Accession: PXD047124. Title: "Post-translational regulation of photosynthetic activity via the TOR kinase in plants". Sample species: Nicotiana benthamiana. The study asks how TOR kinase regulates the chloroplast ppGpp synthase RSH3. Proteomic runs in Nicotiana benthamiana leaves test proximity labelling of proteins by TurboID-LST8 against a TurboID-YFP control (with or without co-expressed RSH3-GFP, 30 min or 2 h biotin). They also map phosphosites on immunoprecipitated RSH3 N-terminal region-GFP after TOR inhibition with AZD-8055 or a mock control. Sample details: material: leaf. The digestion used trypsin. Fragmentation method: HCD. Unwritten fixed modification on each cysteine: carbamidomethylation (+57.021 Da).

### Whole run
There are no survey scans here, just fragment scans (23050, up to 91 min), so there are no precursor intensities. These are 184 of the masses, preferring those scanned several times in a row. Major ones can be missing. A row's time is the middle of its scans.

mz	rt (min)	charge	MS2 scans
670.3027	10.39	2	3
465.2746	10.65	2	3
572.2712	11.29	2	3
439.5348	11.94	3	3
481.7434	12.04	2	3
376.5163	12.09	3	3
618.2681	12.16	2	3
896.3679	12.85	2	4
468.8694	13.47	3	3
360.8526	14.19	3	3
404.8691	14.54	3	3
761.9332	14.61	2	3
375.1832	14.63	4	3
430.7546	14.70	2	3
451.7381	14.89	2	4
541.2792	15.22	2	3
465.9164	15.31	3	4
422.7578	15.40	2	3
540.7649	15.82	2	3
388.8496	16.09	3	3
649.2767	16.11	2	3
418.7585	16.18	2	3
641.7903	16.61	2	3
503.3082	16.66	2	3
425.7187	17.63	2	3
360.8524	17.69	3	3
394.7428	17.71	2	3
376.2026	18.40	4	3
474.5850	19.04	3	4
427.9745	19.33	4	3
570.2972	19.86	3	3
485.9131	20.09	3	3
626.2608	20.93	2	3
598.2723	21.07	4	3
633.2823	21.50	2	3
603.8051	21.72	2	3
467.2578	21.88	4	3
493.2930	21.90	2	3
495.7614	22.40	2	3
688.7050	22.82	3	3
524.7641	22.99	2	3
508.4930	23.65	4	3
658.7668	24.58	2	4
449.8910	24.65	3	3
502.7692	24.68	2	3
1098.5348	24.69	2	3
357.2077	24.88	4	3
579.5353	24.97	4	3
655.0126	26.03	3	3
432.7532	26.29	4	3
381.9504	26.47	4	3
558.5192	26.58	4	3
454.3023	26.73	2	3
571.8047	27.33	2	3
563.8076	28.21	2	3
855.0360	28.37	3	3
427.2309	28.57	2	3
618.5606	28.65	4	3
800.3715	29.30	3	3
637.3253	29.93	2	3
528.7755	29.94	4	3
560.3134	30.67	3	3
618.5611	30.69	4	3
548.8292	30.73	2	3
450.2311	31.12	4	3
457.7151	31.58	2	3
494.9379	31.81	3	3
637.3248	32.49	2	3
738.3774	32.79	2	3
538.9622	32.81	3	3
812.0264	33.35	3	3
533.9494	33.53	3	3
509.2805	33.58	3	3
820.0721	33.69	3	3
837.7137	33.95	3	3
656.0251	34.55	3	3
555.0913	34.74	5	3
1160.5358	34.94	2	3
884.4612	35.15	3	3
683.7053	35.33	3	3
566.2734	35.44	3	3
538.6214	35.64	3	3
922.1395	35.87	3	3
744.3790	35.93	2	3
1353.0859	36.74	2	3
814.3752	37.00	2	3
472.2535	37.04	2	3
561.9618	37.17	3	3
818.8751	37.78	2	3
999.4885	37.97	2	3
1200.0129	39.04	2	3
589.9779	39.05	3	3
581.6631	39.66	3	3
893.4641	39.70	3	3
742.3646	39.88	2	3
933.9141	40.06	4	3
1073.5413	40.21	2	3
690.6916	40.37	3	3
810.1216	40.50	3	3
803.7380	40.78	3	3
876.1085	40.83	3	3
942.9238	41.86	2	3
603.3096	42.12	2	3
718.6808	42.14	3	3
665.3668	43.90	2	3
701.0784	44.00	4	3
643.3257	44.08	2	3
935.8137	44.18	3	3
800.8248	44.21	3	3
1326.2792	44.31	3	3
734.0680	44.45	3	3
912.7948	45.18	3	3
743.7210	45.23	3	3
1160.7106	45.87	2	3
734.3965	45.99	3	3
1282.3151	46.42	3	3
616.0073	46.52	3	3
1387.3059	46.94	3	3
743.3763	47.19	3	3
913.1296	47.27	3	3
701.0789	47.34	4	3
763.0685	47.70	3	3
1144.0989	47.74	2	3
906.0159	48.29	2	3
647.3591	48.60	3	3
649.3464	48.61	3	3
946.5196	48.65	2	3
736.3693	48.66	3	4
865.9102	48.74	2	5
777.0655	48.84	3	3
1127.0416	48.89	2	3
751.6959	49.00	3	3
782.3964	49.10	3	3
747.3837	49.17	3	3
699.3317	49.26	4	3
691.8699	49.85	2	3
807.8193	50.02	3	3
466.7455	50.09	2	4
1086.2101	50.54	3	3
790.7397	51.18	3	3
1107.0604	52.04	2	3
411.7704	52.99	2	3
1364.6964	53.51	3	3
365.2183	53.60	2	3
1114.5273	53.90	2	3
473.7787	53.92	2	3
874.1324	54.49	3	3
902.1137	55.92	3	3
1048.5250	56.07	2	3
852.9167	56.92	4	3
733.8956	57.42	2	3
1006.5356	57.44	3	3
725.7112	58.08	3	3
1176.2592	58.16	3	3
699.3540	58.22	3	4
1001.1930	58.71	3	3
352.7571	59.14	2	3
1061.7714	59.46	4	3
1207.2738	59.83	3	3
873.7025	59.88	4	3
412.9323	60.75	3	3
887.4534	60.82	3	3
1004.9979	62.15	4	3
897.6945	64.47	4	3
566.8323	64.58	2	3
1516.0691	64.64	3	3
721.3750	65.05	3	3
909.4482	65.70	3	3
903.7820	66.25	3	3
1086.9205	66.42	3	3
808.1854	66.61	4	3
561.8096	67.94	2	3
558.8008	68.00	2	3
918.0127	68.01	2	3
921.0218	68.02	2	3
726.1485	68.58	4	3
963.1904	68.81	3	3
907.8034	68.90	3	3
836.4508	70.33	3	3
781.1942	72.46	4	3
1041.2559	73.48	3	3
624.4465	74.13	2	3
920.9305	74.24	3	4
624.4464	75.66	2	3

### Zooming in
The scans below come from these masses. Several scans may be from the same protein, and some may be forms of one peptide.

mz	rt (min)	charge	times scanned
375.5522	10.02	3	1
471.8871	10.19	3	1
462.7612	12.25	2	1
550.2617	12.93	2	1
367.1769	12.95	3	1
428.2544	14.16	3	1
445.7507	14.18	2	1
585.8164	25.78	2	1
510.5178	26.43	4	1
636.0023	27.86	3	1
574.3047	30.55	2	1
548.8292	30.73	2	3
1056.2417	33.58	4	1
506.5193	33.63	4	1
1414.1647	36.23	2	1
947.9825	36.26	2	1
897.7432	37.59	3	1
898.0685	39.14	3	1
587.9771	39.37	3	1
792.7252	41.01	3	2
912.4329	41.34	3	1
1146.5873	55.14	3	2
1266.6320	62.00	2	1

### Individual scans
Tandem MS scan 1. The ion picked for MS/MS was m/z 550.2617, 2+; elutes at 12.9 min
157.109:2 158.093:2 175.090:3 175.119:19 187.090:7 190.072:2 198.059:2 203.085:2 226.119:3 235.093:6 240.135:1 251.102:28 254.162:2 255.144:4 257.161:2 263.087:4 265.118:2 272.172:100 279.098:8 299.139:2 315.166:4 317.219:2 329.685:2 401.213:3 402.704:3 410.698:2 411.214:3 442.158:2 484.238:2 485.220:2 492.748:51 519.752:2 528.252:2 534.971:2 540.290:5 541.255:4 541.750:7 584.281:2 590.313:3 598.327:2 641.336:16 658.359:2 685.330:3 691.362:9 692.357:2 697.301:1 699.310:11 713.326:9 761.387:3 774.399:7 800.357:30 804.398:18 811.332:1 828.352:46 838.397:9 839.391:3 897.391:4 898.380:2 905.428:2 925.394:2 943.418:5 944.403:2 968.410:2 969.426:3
Fragment annotation: {"y1": 175.119, "y2": 272.172, "y3": 401.213, "y5": 658.359, "y5^2": 329.685, "y6^2": 411.214, "y7^2": 492.748, "b2": 279.098, "b3": 442.158, "b5": 699.310, "b6": 828.352, "b7": 925.394, "y1-18": 157.109, "y1-17": 158.093, "y2-18": 254.162, "y2-17": 255.144, "y4-17": 540.290, "y5-17": 641.336, "y6-17": 804.398, "y6-17^2": 402.704, "y7-17^2": 484.238, "b6-17": 811.332, "a2": 251.102, "a6": 800.357, "precursor-18^2": 541.255, "precursor-17^2": 541.750, "internal-YT": 265.118, "internal-YYTR": 584.281}
Proposed sequence: DYYTREPR - 99%
From: Serine/arginine-rich SC35-like splicing factor SCL30A (LOC104238643, A0A1U7XKE7, Nicotiana sylvestris)

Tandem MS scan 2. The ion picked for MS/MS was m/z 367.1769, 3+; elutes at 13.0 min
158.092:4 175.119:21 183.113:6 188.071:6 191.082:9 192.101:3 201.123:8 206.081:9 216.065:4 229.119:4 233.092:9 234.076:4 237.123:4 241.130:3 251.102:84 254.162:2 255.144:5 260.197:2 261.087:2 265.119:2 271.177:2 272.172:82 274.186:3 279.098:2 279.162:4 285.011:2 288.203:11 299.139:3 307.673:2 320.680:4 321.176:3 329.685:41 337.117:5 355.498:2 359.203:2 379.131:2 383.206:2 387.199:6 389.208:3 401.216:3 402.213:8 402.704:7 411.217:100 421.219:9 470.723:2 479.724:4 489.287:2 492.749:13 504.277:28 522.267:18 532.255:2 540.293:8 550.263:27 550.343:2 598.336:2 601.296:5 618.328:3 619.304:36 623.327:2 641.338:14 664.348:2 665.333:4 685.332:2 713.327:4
The same neutral mass as scan 1, in a different charge state and at about the same time. The peaks in common include scan 1's b2, y1, y2, y3, y5^2, y6^2 and y7^2.
Fragment annotation: {"y1": 175.119, "y2": 272.172, "y3": 401.216, "y4^2": 279.162, "y5^2": 329.685, "y6^2": 411.217, "y7^2": 492.749, "b2": 279.098, "y1-17": 158.092, "y2-18": 254.162, "y2-17": 255.144, "y3-18": 383.206, "y4-17": 540.293, "y5-17": 641.338, "y5-18^2": 320.680, "y5-17^2": 321.176, "y6-18^2": 402.213, "y6-17^2": 402.704, "b2-18": 261.087, "a2": 251.102, "precursor^2": 550.263, "internal-YT-28": 237.123, "internal-YT": 265.119, "internal-TRE": 387.199, "internal-YTR": 421.219}
Proposed sequence: DYYTREPR - 99%
From: Serine/arginine-rich SC35-like splicing factor SCL30A (LOC104238643, A0A1U7XKE7, Nicotiana sylvestris)

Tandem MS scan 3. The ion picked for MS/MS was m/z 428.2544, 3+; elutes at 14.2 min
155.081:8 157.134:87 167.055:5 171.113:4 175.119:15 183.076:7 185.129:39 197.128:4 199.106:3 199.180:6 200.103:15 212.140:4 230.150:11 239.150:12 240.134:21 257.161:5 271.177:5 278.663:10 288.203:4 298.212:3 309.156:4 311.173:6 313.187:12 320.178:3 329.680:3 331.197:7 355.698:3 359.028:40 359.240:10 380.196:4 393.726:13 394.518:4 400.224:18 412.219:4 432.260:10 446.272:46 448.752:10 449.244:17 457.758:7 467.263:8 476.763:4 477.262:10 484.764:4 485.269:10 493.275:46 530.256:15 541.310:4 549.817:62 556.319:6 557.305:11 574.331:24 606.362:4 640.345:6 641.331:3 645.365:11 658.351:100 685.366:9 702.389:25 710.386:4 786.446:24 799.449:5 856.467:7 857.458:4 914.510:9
Fragment annotation: {"y3": 432.260, "y5": 658.351, "y5^2": 329.680, "y6": 786.446, "y6^2": 393.726, "y7": 914.510, "y7^2": 457.758, "y8^2": 493.275, "y9^2": 549.817, "y10^2": 606.362, "b2": 185.129, "b3": 298.212, "y5-18": 640.345, "y5-17": 641.331, "y7-18^2": 448.752, "y7-17^2": 449.244, "y8-17^2": 484.764, "a2": 157.134, "internal-AQ": 200.103, "internal-QK": 257.161, "internal-LAQ": 313.187}
Proposed sequence: ALLAQKPEERK - 99%
From: Plasminogen activator inhibitor 1 RNA-binding protein-like (LOC104217876, A0A1U7VJK4, Nicotiana sylvestris)
Probable co-eluting peptide: TKTPGPGAQSALR, charge 3, m/z 428.57; its peaks: y1 175.119, b2 230.150, y2 288.203, b3 331.197, y3 359.240, y4 446.272, b5 485.269, y5 574.331, y6 645.365, y7 702.389, b8 710.386, y9 856.467

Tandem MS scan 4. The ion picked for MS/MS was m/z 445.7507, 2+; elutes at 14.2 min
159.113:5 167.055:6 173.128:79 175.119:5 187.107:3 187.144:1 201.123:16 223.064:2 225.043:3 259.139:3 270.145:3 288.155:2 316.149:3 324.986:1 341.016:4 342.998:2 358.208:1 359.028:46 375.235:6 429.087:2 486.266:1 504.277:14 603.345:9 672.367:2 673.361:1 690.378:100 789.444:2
Fragment annotation: {"y1": 175.119, "y3": 375.235, "y4": 504.277, "y5": 603.345, "y6": 690.378, "y7": 789.444, "b2": 201.123, "b3": 288.155, "y2-17": 259.139, "y3-17": 358.208, "y4-18": 486.266, "y6-18": 672.367, "b3-18": 270.145, "a2": 173.128, "internal-VS-28": 159.113, "internal-VS": 187.107, "internal-SVE": 316.149}
Proposed sequence: TVSVEVTR - 99%
From: Small ribosomal subunit protein uS17c (LOC107815349, A0A1S4C661, Nicotiana tabacum)

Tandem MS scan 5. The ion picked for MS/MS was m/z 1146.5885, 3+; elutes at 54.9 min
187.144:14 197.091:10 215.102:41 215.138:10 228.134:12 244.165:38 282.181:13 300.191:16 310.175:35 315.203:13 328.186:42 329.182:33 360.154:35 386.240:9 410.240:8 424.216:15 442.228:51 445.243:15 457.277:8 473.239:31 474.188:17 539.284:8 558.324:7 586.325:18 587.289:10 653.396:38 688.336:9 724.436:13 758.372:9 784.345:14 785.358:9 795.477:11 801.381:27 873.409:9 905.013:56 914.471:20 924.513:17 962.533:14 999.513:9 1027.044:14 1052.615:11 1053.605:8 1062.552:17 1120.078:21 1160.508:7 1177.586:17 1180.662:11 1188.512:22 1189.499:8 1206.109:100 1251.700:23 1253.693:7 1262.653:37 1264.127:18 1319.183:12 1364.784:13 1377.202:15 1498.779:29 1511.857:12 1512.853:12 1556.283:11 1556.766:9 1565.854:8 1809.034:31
Fragment annotation: {"y2": 244.165, "y3": 315.203, "y4": 386.240, "y5": 457.277, "y7": 653.396, "y8": 724.436, "y9": 795.477, "y10": 924.513, "y11": 1052.615, "y12": 1180.662, "y13": 1251.700, "y14": 1364.784, "y15": 1511.857, "y18": 1809.034, "y18^2": 905.013, "y19^2": 962.533, "y20^2": 1027.044, "y21^2": 1062.552, "y22^2": 1120.078, "y23^2": 1177.586, "y24^2": 1206.109, "y25^2": 1262.653, "y26^2": 1319.183, "y29^2": 1498.779, "b2": 215.102, "b3": 328.186, "b4": 442.228, "b5": 539.284, "b7": 801.381, "b8": 914.471, "b2-18": 197.091, "b3-18": 310.175, "b4-18": 424.216, "b7-17": 784.345, "a3": 300.191, "internal-TL-28": 187.144, "internal-TL": 215.138, "internal-LN": 228.134, "internal-TLN": 329.182, "internal-PFD": 360.154, "internal-PVAAA": 410.240, "internal-PSLF": 445.243, "internal-PFDL": 473.239, "internal-PSLFI": 558.324, "internal-PFDLL": 586.325, "y15 iso1": 1512.853}
Proposed sequence: [+42.0106]-ATLNPFDLLGDDAEDPSLFIAQKEAAPVAAAPK - 99%
From: Plasminogen activator inhibitor 1 RNA-binding protein-like (LOC104217876, A0A1U7VJK4, Nicotiana sylvestris)

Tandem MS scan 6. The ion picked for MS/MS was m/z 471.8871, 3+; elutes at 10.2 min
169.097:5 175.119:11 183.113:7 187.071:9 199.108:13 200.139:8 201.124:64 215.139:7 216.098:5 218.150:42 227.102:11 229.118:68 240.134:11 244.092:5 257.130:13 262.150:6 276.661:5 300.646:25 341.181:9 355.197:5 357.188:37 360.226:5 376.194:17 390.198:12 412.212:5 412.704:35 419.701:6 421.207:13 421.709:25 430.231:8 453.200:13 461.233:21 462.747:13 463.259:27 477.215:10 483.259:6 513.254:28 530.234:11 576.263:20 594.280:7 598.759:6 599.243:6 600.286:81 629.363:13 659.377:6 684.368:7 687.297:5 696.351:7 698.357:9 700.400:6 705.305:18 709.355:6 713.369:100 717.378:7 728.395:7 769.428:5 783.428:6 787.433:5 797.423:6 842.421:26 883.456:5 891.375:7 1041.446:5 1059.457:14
Fragment annotation: {"y2": 218.150, "y4": 390.198, "y5": 461.233, "y6": 576.263, "y7": 705.305, "y9": 891.375, "y11": 1059.457, "y11^2": 530.234, "y12^2": 594.280, "b2": 227.102, "b3": 355.197, "b5^2": 262.150, "b7": 709.355, "b8^2": 419.701, "b9^2": 477.215, "b12^2": 598.759, "y2-18": 200.139, "y2-17": 201.124, "y7-18": 687.297, "y11-18": 1041.446, "b3-18^2": 169.097, "a2": 199.108, "internal-DAG": 244.092}
Proposed sequence: PEKPAGEEDAGDAK - 99%
From: Plasminogen activator inhibitor 1 RNA-binding protein-like (LOC104217876, A0A1U7VJK4, Nicotiana sylvestris)

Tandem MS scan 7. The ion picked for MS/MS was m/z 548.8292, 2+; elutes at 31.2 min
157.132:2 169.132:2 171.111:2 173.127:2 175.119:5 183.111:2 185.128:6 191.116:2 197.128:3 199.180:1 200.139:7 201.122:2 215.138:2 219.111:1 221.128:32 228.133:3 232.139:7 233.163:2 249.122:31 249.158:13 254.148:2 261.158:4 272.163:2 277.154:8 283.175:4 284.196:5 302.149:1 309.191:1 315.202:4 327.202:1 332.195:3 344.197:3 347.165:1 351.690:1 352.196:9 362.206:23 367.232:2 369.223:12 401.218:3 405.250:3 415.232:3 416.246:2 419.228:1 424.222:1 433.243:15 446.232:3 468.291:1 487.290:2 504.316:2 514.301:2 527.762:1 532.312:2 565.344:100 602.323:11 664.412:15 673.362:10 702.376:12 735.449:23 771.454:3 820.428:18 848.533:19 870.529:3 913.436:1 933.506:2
Fragment annotation: {"y1": 175.119, "y3": 369.223, "y4": 468.291, "y5": 565.344, "y5^2": 283.175, "y6": 664.412, "y7": 735.449, "y8": 848.533, "b2": 249.122, "b3": 362.206, "b4": 433.243, "b5": 532.312, "y3-17": 352.196, "b3-18": 344.197, "b4-18": 415.232, "b5-18": 514.301, "a2": 221.128, "a4": 405.250, "a5": 504.316, "internal-LA-28": 157.132, "internal-VP-28": 169.132, "internal-AV": 171.111, "internal-LA": 185.128, "internal-VP": 197.128, "internal-FL-28": 233.163, "internal-FL": 261.158, "internal-LAV": 284.196, "internal-FLA": 332.195, "internal-AVPV": 367.232}
Proposed sequence: TFLAVPVPPR - 99%
From: Small ribosomal subunit protein uS17c (LOC107815349, A0A1S4C661, Nicotiana tabacum)

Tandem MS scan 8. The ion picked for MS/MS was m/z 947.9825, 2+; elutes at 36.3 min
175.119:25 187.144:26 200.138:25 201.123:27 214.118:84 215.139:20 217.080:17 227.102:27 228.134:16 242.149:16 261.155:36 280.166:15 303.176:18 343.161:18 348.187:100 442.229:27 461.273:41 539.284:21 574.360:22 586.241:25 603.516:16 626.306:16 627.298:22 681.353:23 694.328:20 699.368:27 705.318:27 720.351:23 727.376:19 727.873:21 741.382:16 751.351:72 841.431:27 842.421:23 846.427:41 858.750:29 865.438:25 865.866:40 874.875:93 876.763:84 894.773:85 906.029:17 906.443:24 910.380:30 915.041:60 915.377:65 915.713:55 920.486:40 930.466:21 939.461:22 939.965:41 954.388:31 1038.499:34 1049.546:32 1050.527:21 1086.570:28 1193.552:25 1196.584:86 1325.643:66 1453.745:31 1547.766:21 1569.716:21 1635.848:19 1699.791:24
Fragment annotation: {"y2": 261.155, "y3": 348.187, "y4": 461.273, "y5": 574.360, "y8": 920.486, "y9": 1049.546, "y10": 1196.584, "y11": 1325.643, "y12": 1453.745, "y12^2": 727.376, "y14^2": 841.431, "b2": 214.118, "b4": 442.229, "b6": 699.368, "b7": 846.427, "b10": 1193.552, "b13": 1547.766, "b6-18": 681.353, "precursor-17^2": 939.461, "internal-NLD": 343.161, "y12^2 iso1": 727.873, "precursor-17^2 iso1": 939.965}
Proposed sequence: VNLDKEFESMQLLSNK - 99%
From: Plasminogen activator inhibitor 1 RNA-binding protein-like (LOC104217876, A0A1U7VJK4, Nicotiana sylvestris)

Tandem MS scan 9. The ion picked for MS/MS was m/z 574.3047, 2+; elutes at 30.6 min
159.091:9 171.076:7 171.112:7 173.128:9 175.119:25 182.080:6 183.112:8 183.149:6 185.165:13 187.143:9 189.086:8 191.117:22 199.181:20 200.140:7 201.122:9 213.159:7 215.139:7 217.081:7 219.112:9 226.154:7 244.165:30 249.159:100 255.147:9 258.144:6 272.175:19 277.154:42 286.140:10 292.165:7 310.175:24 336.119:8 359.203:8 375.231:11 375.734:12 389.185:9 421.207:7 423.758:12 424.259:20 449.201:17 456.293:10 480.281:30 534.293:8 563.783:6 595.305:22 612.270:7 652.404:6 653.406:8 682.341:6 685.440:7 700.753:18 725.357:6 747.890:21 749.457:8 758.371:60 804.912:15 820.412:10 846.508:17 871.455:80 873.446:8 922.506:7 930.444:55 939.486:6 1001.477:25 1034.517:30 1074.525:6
Fragment annotation: {"y2": 310.175, "y4": 480.281, "y5": 595.305, "y6": 758.371, "y7": 871.455, "y8": 1034.517, "b2": 277.154, "y2-18": 292.165, "a2": 249.159, "internal-DGL": 286.140, "internal-YDG": 336.119, "internal-IYDG": 449.201}
Proposed sequence: IYIYDGLYK - 99%
From: Histone-lysine N-methyltransferase, H3 lysine-9 specific SUVH1 (SUVH1, Q93YF5, Nicotiana tabacum)

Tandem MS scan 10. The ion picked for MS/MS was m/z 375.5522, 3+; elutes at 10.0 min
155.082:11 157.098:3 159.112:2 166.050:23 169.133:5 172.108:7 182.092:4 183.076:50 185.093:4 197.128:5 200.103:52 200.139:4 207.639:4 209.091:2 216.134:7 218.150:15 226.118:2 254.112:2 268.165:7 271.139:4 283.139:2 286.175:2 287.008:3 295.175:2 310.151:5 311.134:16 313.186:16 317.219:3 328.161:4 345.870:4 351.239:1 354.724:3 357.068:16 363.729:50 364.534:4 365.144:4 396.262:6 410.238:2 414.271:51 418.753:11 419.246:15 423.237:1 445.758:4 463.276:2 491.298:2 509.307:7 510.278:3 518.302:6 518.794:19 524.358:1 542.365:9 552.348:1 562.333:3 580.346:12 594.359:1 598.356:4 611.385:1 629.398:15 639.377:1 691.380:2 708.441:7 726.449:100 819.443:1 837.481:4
Fragment annotation: none
Proposed sequence: not identified

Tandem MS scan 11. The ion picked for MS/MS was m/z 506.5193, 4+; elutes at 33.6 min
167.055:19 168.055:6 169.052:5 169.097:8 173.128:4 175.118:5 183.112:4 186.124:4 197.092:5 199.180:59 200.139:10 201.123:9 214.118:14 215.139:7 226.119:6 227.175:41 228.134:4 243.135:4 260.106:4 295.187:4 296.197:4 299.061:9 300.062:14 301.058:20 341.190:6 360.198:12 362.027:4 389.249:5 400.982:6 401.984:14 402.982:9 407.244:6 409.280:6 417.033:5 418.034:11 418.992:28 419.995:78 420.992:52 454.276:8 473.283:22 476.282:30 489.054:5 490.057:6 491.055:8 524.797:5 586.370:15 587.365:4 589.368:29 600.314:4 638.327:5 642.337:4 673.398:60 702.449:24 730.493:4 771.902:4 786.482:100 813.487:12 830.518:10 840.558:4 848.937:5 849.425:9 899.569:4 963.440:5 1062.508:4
Compared with scan 8, the neutral mass is about 128.10 Da heavier. Recurring here: that scan's b2. Moved by the same mass: that scan's y2 to 389.249 (y3 here), y3 to 476.282 (y4 here), y4 to 589.368 (y5 here), y5 to 702.449 (y6 here).
Fragment annotation: {"y3": 389.249, "y4": 476.282, "y5": 589.368, "y5^2": 295.187, "y6": 702.449, "y7": 830.518, "y9^2": 524.797, "y14^2": 848.937, "b2": 214.118, "b9": 1062.508, "y7-17": 813.487, "y7-17^2": 407.244, "b2-17": 197.092, "a2": 186.124}
Proposed sequence: VNLDKEFESMQLLSNKK - 99%
From: Plasminogen activator inhibitor 1 RNA-binding protein-like (LOC104217876, A0A1U7VJK4, Nicotiana sylvestris)

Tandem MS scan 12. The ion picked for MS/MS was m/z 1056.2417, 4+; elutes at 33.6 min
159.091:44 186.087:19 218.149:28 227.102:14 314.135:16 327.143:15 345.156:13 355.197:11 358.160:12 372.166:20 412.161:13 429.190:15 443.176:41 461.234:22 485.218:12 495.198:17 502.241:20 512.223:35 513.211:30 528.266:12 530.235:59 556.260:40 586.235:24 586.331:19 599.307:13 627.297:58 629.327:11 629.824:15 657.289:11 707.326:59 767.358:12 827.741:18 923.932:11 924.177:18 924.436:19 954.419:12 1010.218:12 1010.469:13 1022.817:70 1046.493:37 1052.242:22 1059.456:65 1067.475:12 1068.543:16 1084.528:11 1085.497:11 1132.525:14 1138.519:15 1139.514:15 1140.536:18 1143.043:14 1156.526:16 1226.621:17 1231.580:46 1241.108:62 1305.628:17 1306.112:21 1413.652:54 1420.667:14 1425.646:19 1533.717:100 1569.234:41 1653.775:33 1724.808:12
Relative to scan 6, this peptide measures about 2808.30 Da heavier. Shared peaks include that scan's y2, y5 and y11.
Fragment annotation: {"y2": 218.149, "y5": 461.234, "y11": 1059.456, "y14": 1413.652, "y14^2": 707.326, "y22^2": 1143.043, "y24^2": 1241.108, "y24^3": 827.741, "y25^2": 1305.628, "y27^2": 1420.667, "y29^2": 1533.717, "y29^3": 1022.817, "y30^2": 1569.234, "y30^3": 1046.493, "y35^3": 1231.580, "b2": 186.087, "b3": 372.166, "b4": 429.190, "b5": 530.235, "b6": 627.297, "b10": 1085.497, "b11": 1156.526, "b4-17": 412.161, "b5-18": 512.223, "b5-17": 513.211, "b10-18": 1067.475, "b11-18": 1138.519, "b11-17": 1139.514, "a5": 502.241, "internal-PE": 227.102, "internal-PTD": 314.135, "internal-WGT-18": 327.143, "internal-WGT": 345.156, "internal-PEK": 355.197, "internal-DEI": 358.160, "internal-PTDE": 443.176, "internal-PTDEI": 556.260, "internal-PETEE": 586.235, "immonium W": 159.091}
Proposed sequence: ANWGTPTDEIAPETEEPVTEGEKIVDPEKPAGEEDAGDAK - 90%
From: Plasminogen activator inhibitor 1 RNA-binding protein-like (LOC104217876, A0A1U7VJK4, Nicotiana sylvestris)

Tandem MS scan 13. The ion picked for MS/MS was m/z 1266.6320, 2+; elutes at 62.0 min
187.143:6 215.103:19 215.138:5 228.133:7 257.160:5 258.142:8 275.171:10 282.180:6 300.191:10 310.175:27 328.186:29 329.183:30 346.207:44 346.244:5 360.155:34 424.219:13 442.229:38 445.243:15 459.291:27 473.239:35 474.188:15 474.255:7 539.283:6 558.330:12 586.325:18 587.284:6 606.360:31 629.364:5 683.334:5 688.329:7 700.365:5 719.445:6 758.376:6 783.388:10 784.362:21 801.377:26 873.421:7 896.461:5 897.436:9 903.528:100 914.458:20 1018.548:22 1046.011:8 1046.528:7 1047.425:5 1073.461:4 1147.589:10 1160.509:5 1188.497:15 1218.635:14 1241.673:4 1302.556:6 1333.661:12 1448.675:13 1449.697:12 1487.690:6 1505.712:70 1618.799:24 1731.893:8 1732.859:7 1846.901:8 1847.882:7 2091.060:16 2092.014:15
Against scan 5, this peptide measures about 905.49 Da lighter. Shared peaks include scan 5's b2, b3, b4, b5, b7 and b8. Shifted by that mass: that scan's y12 to 275.171 (y2 here), y13 to 346.207 (y3 here), y14 to 459.291 (y4 here), y15 to 606.360 (y5 here), y18 to 903.528 (y8 here).
Fragment annotation: {"y2": 275.171, "y3": 346.207, "y4": 459.291, "y5": 606.360, "y6": 719.445, "y8": 903.528, "y9": 1018.548, "y10": 1147.589, "y11": 1218.635, "y12": 1333.661, "y13": 1448.675, "y14": 1505.712, "y15": 1618.799, "y16": 1731.893, "y17": 1846.901, "y19^2": 1046.011, "b2": 215.103, "b3": 328.186, "b4": 442.229, "b5": 539.283, "b7": 801.377, "b8": 914.458, "y2-18": 257.160, "y2-17": 258.142, "y3-17": 329.183, "y14-18": 1487.690, "b3-18": 310.175, "b4-18": 424.219, "b8-17": 897.436, "a3": 300.191, "internal-TL-28": 187.143, "internal-TL": 215.138, "internal-LN": 228.133, "internal-PFD": 360.155, "internal-PSLF": 445.243, "internal-PFDL": 473.239, "internal-PSLFI": 558.330, "internal-PFDLL": 586.325, "internal-PSLFIA": 629.364}
Proposed sequence: [+42.0106]-ATLNPFDLLGDDAEDPSLFIAQK - 99%
From: Plasminogen activator inhibitor 1 RNA-binding protein-like (LOC104217876, A0A1U7VJK4, Nicotiana sylvestris)

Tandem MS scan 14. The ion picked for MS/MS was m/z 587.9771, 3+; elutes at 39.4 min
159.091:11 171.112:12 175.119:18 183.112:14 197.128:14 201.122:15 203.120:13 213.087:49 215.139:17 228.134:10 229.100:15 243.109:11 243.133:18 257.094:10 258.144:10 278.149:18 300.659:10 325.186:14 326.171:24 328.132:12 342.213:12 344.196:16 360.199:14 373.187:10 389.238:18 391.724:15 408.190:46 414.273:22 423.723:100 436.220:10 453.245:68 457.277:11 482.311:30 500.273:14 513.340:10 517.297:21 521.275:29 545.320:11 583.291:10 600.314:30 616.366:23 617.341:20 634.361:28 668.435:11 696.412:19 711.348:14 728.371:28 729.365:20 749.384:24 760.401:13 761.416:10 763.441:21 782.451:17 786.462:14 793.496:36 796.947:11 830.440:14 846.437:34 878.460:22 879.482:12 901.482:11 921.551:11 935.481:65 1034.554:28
Fragment annotation: {"y3": 389.238, "y4": 517.297, "y5": 616.366, "y6": 763.441, "y7": 878.460, "y8": 935.481, "y9": 1034.554, "b3": 325.186, "b4": 453.245, "b5": 600.314, "b6": 728.371, "y2-18": 258.144, "y4-17": 500.273, "b4-17": 436.220, "b5-17": 583.291, "b6-17": 711.348}
Proposed sequence: PLNQFQVGDFVQLEK - 99%
From: Small ribosomal subunit protein uS17c (LOC107815349, A0A1S4C661, Nicotiana tabacum)

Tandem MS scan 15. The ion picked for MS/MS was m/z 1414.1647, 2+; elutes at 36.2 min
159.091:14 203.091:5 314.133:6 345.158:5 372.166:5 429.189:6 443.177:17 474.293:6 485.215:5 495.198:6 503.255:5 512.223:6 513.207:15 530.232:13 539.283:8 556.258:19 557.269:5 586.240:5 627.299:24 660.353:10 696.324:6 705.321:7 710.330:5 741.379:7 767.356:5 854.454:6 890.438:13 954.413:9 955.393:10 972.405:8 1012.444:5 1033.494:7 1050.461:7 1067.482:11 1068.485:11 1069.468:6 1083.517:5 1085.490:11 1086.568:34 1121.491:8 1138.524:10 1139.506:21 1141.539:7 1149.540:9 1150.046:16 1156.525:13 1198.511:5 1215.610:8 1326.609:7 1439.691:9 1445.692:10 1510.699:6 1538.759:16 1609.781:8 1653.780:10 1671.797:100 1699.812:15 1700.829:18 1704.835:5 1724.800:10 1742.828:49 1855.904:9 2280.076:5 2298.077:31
Against scan 12, the neutral mass is about 1394.62 Da lighter. The peaks in common include scan 12's b3, b4, b5, b6, b10 and b11.
Fragment annotation: {"y4": 474.293, "y6": 660.353, "y8": 890.438, "y10": 1086.568, "y11": 1215.610, "y13": 1445.692, "y15": 1671.797, "y16": 1742.828, "y17": 1855.904, "y21": 2298.077, "y21^2": 1149.540, "b3": 372.166, "b4": 429.189, "b5": 530.232, "b6": 627.299, "b9": 972.405, "b10": 1085.490, "b11": 1156.525, "y15-18": 1653.780, "y16-18": 1724.800, "y21-18": 2280.076, "b5-18": 512.223, "b5-17": 513.207, "b7-18": 710.330, "b9-17": 955.393, "b10-18": 1067.482, "b11-18": 1138.524, "b11-17": 1139.506, "internal-PTD": 314.133, "internal-WGT": 345.158, "internal-PTDE": 443.177, "internal-PTDEI": 556.258, "immonium W": 159.091, "b10-18 iso1": 1068.485, "y21^2 iso1": 1150.046}
Proposed sequence: ANWGTPTDEIAPETEEPVTEGEKIVD - 99%
From: Plasminogen activator inhibitor 1 RNA-binding protein-like (LOC104217876, A0A1U7VJK4, Nicotiana sylvestris)

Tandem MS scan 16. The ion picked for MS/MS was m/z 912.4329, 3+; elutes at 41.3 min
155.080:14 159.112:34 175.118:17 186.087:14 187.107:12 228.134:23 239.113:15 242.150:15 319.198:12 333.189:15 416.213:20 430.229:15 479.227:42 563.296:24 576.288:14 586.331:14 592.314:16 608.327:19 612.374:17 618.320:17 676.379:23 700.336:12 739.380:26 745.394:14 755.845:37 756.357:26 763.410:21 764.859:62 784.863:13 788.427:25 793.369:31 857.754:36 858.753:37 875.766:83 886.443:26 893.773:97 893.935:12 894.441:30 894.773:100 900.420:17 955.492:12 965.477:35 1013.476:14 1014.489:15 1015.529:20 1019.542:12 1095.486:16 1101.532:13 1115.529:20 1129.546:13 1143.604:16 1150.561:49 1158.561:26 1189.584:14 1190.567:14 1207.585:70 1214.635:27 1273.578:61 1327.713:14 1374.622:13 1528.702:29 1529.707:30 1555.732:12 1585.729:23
Fragment annotation: {"y3": 319.198, "y4": 479.227, "y5": 592.314, "y6": 739.380, "y7": 886.443, "y8": 1014.489, "y9": 1101.532, "y10": 1158.561, "y11": 1273.578, "y12": 1374.622, "y14": 1528.702, "y14^2": 764.859, "y15": 1585.729, "y15^2": 793.369, "b2": 239.113, "b6": 563.296, "b7": 676.379, "b8": 763.410, "b9": 894.441, "b10": 965.477, "b12": 1150.561, "b13": 1207.585, "y14-18^2": 755.845, "y14-17^2": 756.357, "y15-17^2": 784.863, "b8-18": 745.394, "b13-18": 1189.584, "b13-17": 1190.567, "internal-GP": 155.080, "internal-AN": 186.087, "y14 iso1": 1529.707}
Proposed sequence: HTGPGILSMANAGPGTN[+0.9840]GSQFFICTAK - 98%
From: Peptidyl-prolyl cis-trans isomerase (LOC104236415, A0A1U7XG51, Nicotiana sylvestris)

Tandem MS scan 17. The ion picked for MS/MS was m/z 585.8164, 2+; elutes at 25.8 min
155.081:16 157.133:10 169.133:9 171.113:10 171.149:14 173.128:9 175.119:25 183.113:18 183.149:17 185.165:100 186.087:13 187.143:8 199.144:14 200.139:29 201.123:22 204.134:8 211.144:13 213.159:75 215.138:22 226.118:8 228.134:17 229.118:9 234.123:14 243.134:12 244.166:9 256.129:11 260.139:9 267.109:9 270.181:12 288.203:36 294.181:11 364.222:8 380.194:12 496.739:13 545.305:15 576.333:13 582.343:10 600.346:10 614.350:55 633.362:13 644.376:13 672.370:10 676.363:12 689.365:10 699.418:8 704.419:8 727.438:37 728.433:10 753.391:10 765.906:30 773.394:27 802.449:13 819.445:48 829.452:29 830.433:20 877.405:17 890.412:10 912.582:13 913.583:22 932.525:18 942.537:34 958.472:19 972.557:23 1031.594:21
Fragment annotation: {"y1": 175.119, "y6": 773.394, "y8": 958.472, "b2": 213.159, "b7-17": 753.391, "a2": 185.165}
Proposed sequence: VLANPFQEPR - 90%
From: 1-aminocyclopropane-1-carboxylate oxidase homolog 11 isoform X1 (LOC107774253, A0A1S3YB45, Nicotiana tabacum)

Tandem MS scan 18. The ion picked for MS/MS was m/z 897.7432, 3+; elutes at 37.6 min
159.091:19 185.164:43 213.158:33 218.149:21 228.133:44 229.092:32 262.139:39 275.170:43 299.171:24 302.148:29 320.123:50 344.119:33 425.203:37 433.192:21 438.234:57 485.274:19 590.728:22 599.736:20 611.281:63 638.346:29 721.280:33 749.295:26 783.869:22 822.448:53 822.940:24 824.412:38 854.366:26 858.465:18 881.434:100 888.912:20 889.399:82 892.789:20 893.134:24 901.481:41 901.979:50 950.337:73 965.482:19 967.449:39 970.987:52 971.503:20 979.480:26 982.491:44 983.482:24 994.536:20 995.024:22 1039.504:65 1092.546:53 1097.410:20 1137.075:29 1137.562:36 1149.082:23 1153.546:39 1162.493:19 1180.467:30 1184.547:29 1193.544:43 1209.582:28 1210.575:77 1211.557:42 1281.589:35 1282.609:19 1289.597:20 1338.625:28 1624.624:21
Fragment annotation: {"y2": 218.149, "y3": 275.170, "y4": 438.234, "y6": 638.346, "y8": 824.412, "y9": 881.434, "y10": 982.491, "y11": 1039.504, "y12": 1153.546, "y13": 1210.575, "y14": 1281.589, "b2": 213.158, "b11": 1162.493, "y13-17": 1193.544, "a2": 185.164, "internal-GNG": 229.092, "internal-PGF": 302.148, "internal-GDF": 320.123, "internal-PGFM": 433.192, "internal-PGFMCQ": 721.280}
Proposed sequence: VIPGFMCQGGDFTAGNGTGGESIYGAK - 99%
From: Peptidyl-prolyl cis-trans isomerase (LOC104236415, A0A1U7XG51, Nicotiana sylvestris)

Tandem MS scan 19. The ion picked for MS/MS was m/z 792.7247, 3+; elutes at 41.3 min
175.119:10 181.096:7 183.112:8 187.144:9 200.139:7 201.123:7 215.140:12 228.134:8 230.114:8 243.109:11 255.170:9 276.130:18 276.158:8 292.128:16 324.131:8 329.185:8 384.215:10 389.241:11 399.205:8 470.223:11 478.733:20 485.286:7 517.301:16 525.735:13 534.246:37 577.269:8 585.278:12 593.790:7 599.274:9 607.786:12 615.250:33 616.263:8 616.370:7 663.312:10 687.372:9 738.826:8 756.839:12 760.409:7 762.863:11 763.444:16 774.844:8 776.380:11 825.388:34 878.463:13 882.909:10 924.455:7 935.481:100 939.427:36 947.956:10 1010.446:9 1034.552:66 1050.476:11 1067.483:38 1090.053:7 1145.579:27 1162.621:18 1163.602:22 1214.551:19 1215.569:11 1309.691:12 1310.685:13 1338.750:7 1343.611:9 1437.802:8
Against scan 14, the neutral mass is about 614.24 Da heavier. The peaks in common include that scan's y3, y4, y5, y6, y7, y8 and y9. Moved by the same mass: that scan's b3 to 939.427 (b8 here), b4 to 1067.483 (b9 here), b5 to 1214.551 (b10 here).
Fragment annotation: {"y2": 276.158, "y3": 389.241, "y4": 517.301, "y5": 616.370, "y6": 763.444, "y7": 878.463, "y8": 935.481, "y9": 1034.552, "y10": 1162.621, "y11": 1309.691, "y13^2": 776.380, "b2": 292.128, "b5": 615.250, "b7": 825.388, "b8": 939.427, "b8^2": 470.223, "b9": 1067.483, "b9^2": 534.246, "b10": 1214.551, "b10^2": 607.786, "y10-17": 1145.579, "b9-17": 1050.476, "b9-17^2": 525.735, "b10-17^2": 599.274, "b11-17^2": 663.312, "internal-LN-28": 200.139, "internal-LN": 228.134, "internal-NQ": 243.109, "internal-AHD": 324.131, "y11 iso1": 1310.685}
Proposed sequence: YQAHDPLNQFQVGDFVQLEK - 99%
From: Small ribosomal subunit protein uS17c (LOC107815349, A0A1S4C661, Nicotiana tabacum)

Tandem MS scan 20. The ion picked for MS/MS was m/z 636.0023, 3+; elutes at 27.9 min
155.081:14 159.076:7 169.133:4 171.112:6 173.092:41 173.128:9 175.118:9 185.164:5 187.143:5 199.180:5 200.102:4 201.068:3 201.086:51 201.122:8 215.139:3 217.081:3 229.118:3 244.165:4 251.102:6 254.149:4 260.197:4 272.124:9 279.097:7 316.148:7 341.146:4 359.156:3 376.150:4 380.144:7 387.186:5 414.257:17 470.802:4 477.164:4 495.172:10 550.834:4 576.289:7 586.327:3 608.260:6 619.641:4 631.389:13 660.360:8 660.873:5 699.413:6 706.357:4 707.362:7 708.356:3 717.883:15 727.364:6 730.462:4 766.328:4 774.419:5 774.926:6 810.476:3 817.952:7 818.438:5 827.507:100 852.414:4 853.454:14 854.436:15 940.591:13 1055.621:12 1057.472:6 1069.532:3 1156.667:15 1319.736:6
Fragment annotation: {"y5": 631.389, "y6": 730.462, "y7": 827.507, "y7^2": 414.257, "y8": 940.591, "y8^2": 470.802, "y9": 1055.621, "y10": 1156.667, "y11": 1319.736, "y11^2": 660.360, "y12^2": 717.883, "y13^2": 774.419, "y14^2": 817.952, "y15^2": 853.454, "b2": 201.086, "b3": 272.124, "b4": 359.156, "y7-17": 810.476, "b4-18": 341.146, "a2": 173.092, "internal-AS": 159.076, "internal-SL-28": 173.128, "internal-SL": 201.122, "internal-TD": 217.081, "internal-LD": 229.118, "internal-DY-28": 251.102, "internal-DY": 279.097, "internal-SLD": 316.148, "internal-DYT": 380.144, "internal-ASLD": 387.186, "internal-DYTD": 495.172, "y13^2 iso1": 774.926}
Proposed sequence: AEASLDYTDIPVSQIRK - 99%
From: Acetyltransferase component of pyruvate dehydrogenase complex (LOC107788125, A0A1S3ZLY0, Nicotiana tabacum)

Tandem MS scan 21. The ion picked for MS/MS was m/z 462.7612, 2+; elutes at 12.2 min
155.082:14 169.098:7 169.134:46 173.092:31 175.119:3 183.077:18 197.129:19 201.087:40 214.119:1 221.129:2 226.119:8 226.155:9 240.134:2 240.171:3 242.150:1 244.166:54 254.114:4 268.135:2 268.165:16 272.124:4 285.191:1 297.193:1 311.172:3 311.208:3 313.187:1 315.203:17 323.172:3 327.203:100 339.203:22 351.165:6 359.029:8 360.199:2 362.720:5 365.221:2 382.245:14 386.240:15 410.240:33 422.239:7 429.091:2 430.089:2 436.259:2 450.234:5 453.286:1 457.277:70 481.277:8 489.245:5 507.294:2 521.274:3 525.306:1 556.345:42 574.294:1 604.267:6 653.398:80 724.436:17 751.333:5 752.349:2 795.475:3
Against scan 5, this peptide measures about 2513.24 Da lighter. Shared peaks include that scan's y2, y3, y4, y5, y7, y8 and y9.
Fragment annotation: {"y2": 244.166, "y3": 315.203, "y4": 386.240, "y5": 457.277, "y6": 556.345, "y7": 653.398, "y7^2": 327.203, "y8": 724.436, "y8^2": 362.720, "y9": 795.475, "b2": 201.087, "b3": 272.124, "y2-18": 226.155, "y3-18": 297.193, "b2-18": 183.077, "b3-18": 254.114, "b4-18": 351.165, "b5-18": 450.234, "b6-18": 521.274, "a2": 173.092, "internal-AP": 169.098, "internal-PV-28": 169.134, "internal-PV": 197.129, "internal-AAA": 214.119, "internal-AAP": 240.134, "internal-VAA": 242.150, "internal-APV": 268.165, "internal-AAAP": 311.172, "internal-VAAA": 313.187, "internal-AAPV": 339.203, "internal-PVAAA": 410.240, "internal-PVAAAP": 507.294}
Proposed sequence: EAAPVAAAPK - 99%
From: Plasminogen activator inhibitor 1 RNA-binding protein-like (LOC104217876, A0A1U7VJK4, Nicotiana sylvestris)

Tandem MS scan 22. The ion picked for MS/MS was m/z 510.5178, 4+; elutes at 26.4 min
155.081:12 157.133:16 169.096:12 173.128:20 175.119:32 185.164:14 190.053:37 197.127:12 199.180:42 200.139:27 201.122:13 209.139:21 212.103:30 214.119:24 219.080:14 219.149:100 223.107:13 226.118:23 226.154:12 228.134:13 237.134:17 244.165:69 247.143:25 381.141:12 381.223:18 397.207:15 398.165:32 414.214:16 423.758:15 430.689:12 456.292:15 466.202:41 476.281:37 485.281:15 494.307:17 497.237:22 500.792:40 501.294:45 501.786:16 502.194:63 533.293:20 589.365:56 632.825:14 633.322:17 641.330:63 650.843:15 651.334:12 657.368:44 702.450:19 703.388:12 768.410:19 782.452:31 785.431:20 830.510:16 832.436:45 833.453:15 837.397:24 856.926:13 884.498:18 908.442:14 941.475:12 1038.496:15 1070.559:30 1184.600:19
Against scan 11, this peptide measures about 15.99 Da heavier. The peaks in common include that scan's b2, y4, y5, y6 and y7. Shifted by that mass, divided by the ion's charge: scan 11's y14^2 to 856.926.
Fragment annotation: {"y4": 476.281, "y5": 589.365, "y5^3": 197.127, "y6": 702.450, "y7": 830.510, "y14^2": 856.926, "b2": 214.119}
Proposed sequence: VNLDKEFESM[+15.9949]QLLSNKK - 90%
From: Plasminogen activator inhibitor 1 RNA-binding protein-like (LOC104217876, A0A1U7VJK4, Nicotiana sylvestris)
Probable co-eluting peptide: VFPNGEVQYLHPK, charge 3, m/z 509.94; its peaks: y2 244.165, b2 247.143, y3 381.223, y4 494.307, y5 657.368, y6 785.431, y7 884.498, y9 1070.559, y10 1184.600

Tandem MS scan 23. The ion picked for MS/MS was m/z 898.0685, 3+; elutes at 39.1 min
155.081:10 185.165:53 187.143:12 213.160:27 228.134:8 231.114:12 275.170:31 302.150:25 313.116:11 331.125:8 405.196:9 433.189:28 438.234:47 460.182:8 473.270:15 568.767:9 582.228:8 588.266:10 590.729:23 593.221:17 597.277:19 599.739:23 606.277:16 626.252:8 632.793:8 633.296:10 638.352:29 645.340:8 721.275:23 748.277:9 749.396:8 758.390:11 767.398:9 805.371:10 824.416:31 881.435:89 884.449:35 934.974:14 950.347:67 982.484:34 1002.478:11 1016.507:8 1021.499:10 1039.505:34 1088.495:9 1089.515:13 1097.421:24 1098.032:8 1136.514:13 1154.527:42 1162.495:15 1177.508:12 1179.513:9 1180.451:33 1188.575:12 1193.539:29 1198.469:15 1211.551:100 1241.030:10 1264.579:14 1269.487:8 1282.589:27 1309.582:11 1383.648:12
Compared with scan 18, the neutral mass is about 0.98 Da heavier. Shared peaks include that scan's b11, y3, y4, y6, y8, y9, y10 and y11. Shifted by that mass: that scan's y12 to 1154.527, y13 to 1211.551, y14 to 1282.589.
Fragment annotation: {"y3": 275.170, "y4": 438.234, "y6": 638.352, "y7": 767.398, "y8": 824.416, "y9": 881.435, "y10": 982.484, "y11": 1039.505, "y12": 1154.527, "y13": 1211.551, "y13^2": 606.277, "y14": 1282.589, "y15": 1383.648, "b2": 213.160, "b6": 645.340, "b7": 805.371, "b11": 1162.495, "b12": 1309.582, "y11-18": 1021.499, "y12-18": 1136.514, "y12-18^2": 568.767, "y13-18": 1193.539, "y13-18^2": 597.277, "y14-18": 1264.579, "y14-18^2": 632.793, "a2": 185.165, "internal-PG": 155.081, "internal-PGF": 302.150, "internal-GN[+0.9840]GT": 331.125, "internal-PGFM": 433.189, "internal-PGFMC": 593.221, "internal-PGFMCQ": 721.275, "y14-18^2 iso1": 633.296}
Proposed sequence: VIPGFMCQGGDFTAGN[+0.9840]GTGGESIYGAK - 99%
From: Peptidyl-prolyl cis-trans isomerase (LOC104236415, A0A1U7XG51, Nicotiana sylvestris)

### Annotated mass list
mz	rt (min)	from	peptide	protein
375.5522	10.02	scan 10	unlabelled	-
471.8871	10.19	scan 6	PEKPAGEEDAGDAK	Plasminogen activator inhibitor 1 RNA-binding protein-like (A0A1U7VJK4)
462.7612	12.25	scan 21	EAAPVAAAPK	Plasminogen activator inhibitor 1 RNA-binding protein-like (A0A1U7VJK4)
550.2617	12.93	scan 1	DYYTREPR	Serine/arginine-rich SC35-like splicing factor SCL30A (A0A1U7XKE7)
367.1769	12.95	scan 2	DYYTREPR	Serine/arginine-rich SC35-like splicing factor SCL30A (A0A1U7XKE7)
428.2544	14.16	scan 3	ALLAQKPEERK	Plasminogen activator inhibitor 1 RNA-binding protein-like (A0A1U7VJK4)
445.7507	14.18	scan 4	TVSVEVTR	Small ribosomal subunit protein uS17c (A0A1S4C661)
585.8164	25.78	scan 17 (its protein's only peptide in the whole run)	VLANPFQEPR	1-aminocyclopropane-1-carboxylate oxidase homolog 11 isoform X1 (A0A1S3YB45) (rests on one peptide)
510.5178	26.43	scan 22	VNLDKEFESM[+15.9949]QLLSNKK	Plasminogen activator inhibitor 1 RNA-binding protein-like (A0A1U7VJK4)
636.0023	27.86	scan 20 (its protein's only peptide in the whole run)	AEASLDYTDIPVSQIRK	Acetyltransferase component of pyruvate dehydrogenase complex (A0A1S3ZLY0) (rests on one peptide)
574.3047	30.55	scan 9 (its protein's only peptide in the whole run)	IYIYDGLYK	SUVH1 (rests on one peptide)
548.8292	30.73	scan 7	TFLAVPVPPR	Small ribosomal subunit protein uS17c (A0A1S4C661)
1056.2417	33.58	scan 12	ANWGTPTDEIAPETEEPVTEGEKIVDPEKPAGEEDAGDAK	Plasminogen activator inhibitor 1 RNA-binding protein-like (A0A1U7VJK4)
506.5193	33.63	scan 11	VNLDKEFESMQLLSNKK	Plasminogen activator inhibitor 1 RNA-binding protein-like (A0A1U7VJK4)
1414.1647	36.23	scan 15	ANWGTPTDEIAPETEEPVTEGEKIVD	Plasminogen activator inhibitor 1 RNA-binding protein-like (A0A1U7VJK4)
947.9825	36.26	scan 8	VNLDKEFESMQLLSNK	Plasminogen activator inhibitor 1 RNA-binding protein-like (A0A1U7VJK4)
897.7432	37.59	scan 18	VIPGFMCQGGDFTAGNGTGGESIYGAK	Peptidyl-prolyl cis-trans isomerase (A0A1U7XG51)
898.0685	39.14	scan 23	VIPGFMCQGGDFTAGN[+0.9840]GTGGESIYGAK	Peptidyl-prolyl cis-trans isomerase (A0A1U7XG51)
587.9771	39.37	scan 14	PLNQFQVGDFVQLEK	Small ribosomal subunit protein uS17c (A0A1S4C661)
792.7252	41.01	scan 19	YQAHDPLNQFQVGDFVQLEK	Small ribosomal subunit protein uS17c (A0A1S4C661)
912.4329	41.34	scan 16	HTGPGILSMANAGPGTN[+0.9840]GSQFFICTAK	Peptidyl-prolyl cis-trans isomerase (A0A1U7XG51)
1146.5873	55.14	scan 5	[+42.0106]-ATLNPFDLLGDDAEDPSLFIAQKEAAPVAAAPK	Plasminogen activator inhibitor 1 RNA-binding protein-like (A0A1U7VJK4)
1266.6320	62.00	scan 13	[+42.0106]-ATLNPFDLLGDDAEDPSLFIAQK	Plasminogen activator inhibitor 1 RNA-binding protein-like (A0A1U7VJK4)

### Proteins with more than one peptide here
- Scans 3, 5, 6, 8, 11, 12, 13, 15, 21 and 22: 9 peptides of Plasminogen activator inhibitor 1 RNA-binding protein-like (LOC104217876, A0A1U7VJK4, Nicotiana sylvestris). These scans cover residues 2-34, 182-221 and 254-281 of its 369 residues.
- Scans 4, 7, 14 and 19: 4 peptides of Small ribosomal subunit protein uS17c (LOC107815349, A0A1S4C661, Nicotiana tabacum). These scans cover residues 73-80, 97-116 and 125-134 of its 158 residues.
- Scans 16, 18 and 23: 2 peptides of Peptidyl-prolyl cis-trans isomerase (LOC104236415, A0A1U7XG51, Nicotiana sylvestris). These scans cover residues 63-89 and 99-125 of its 172 residues.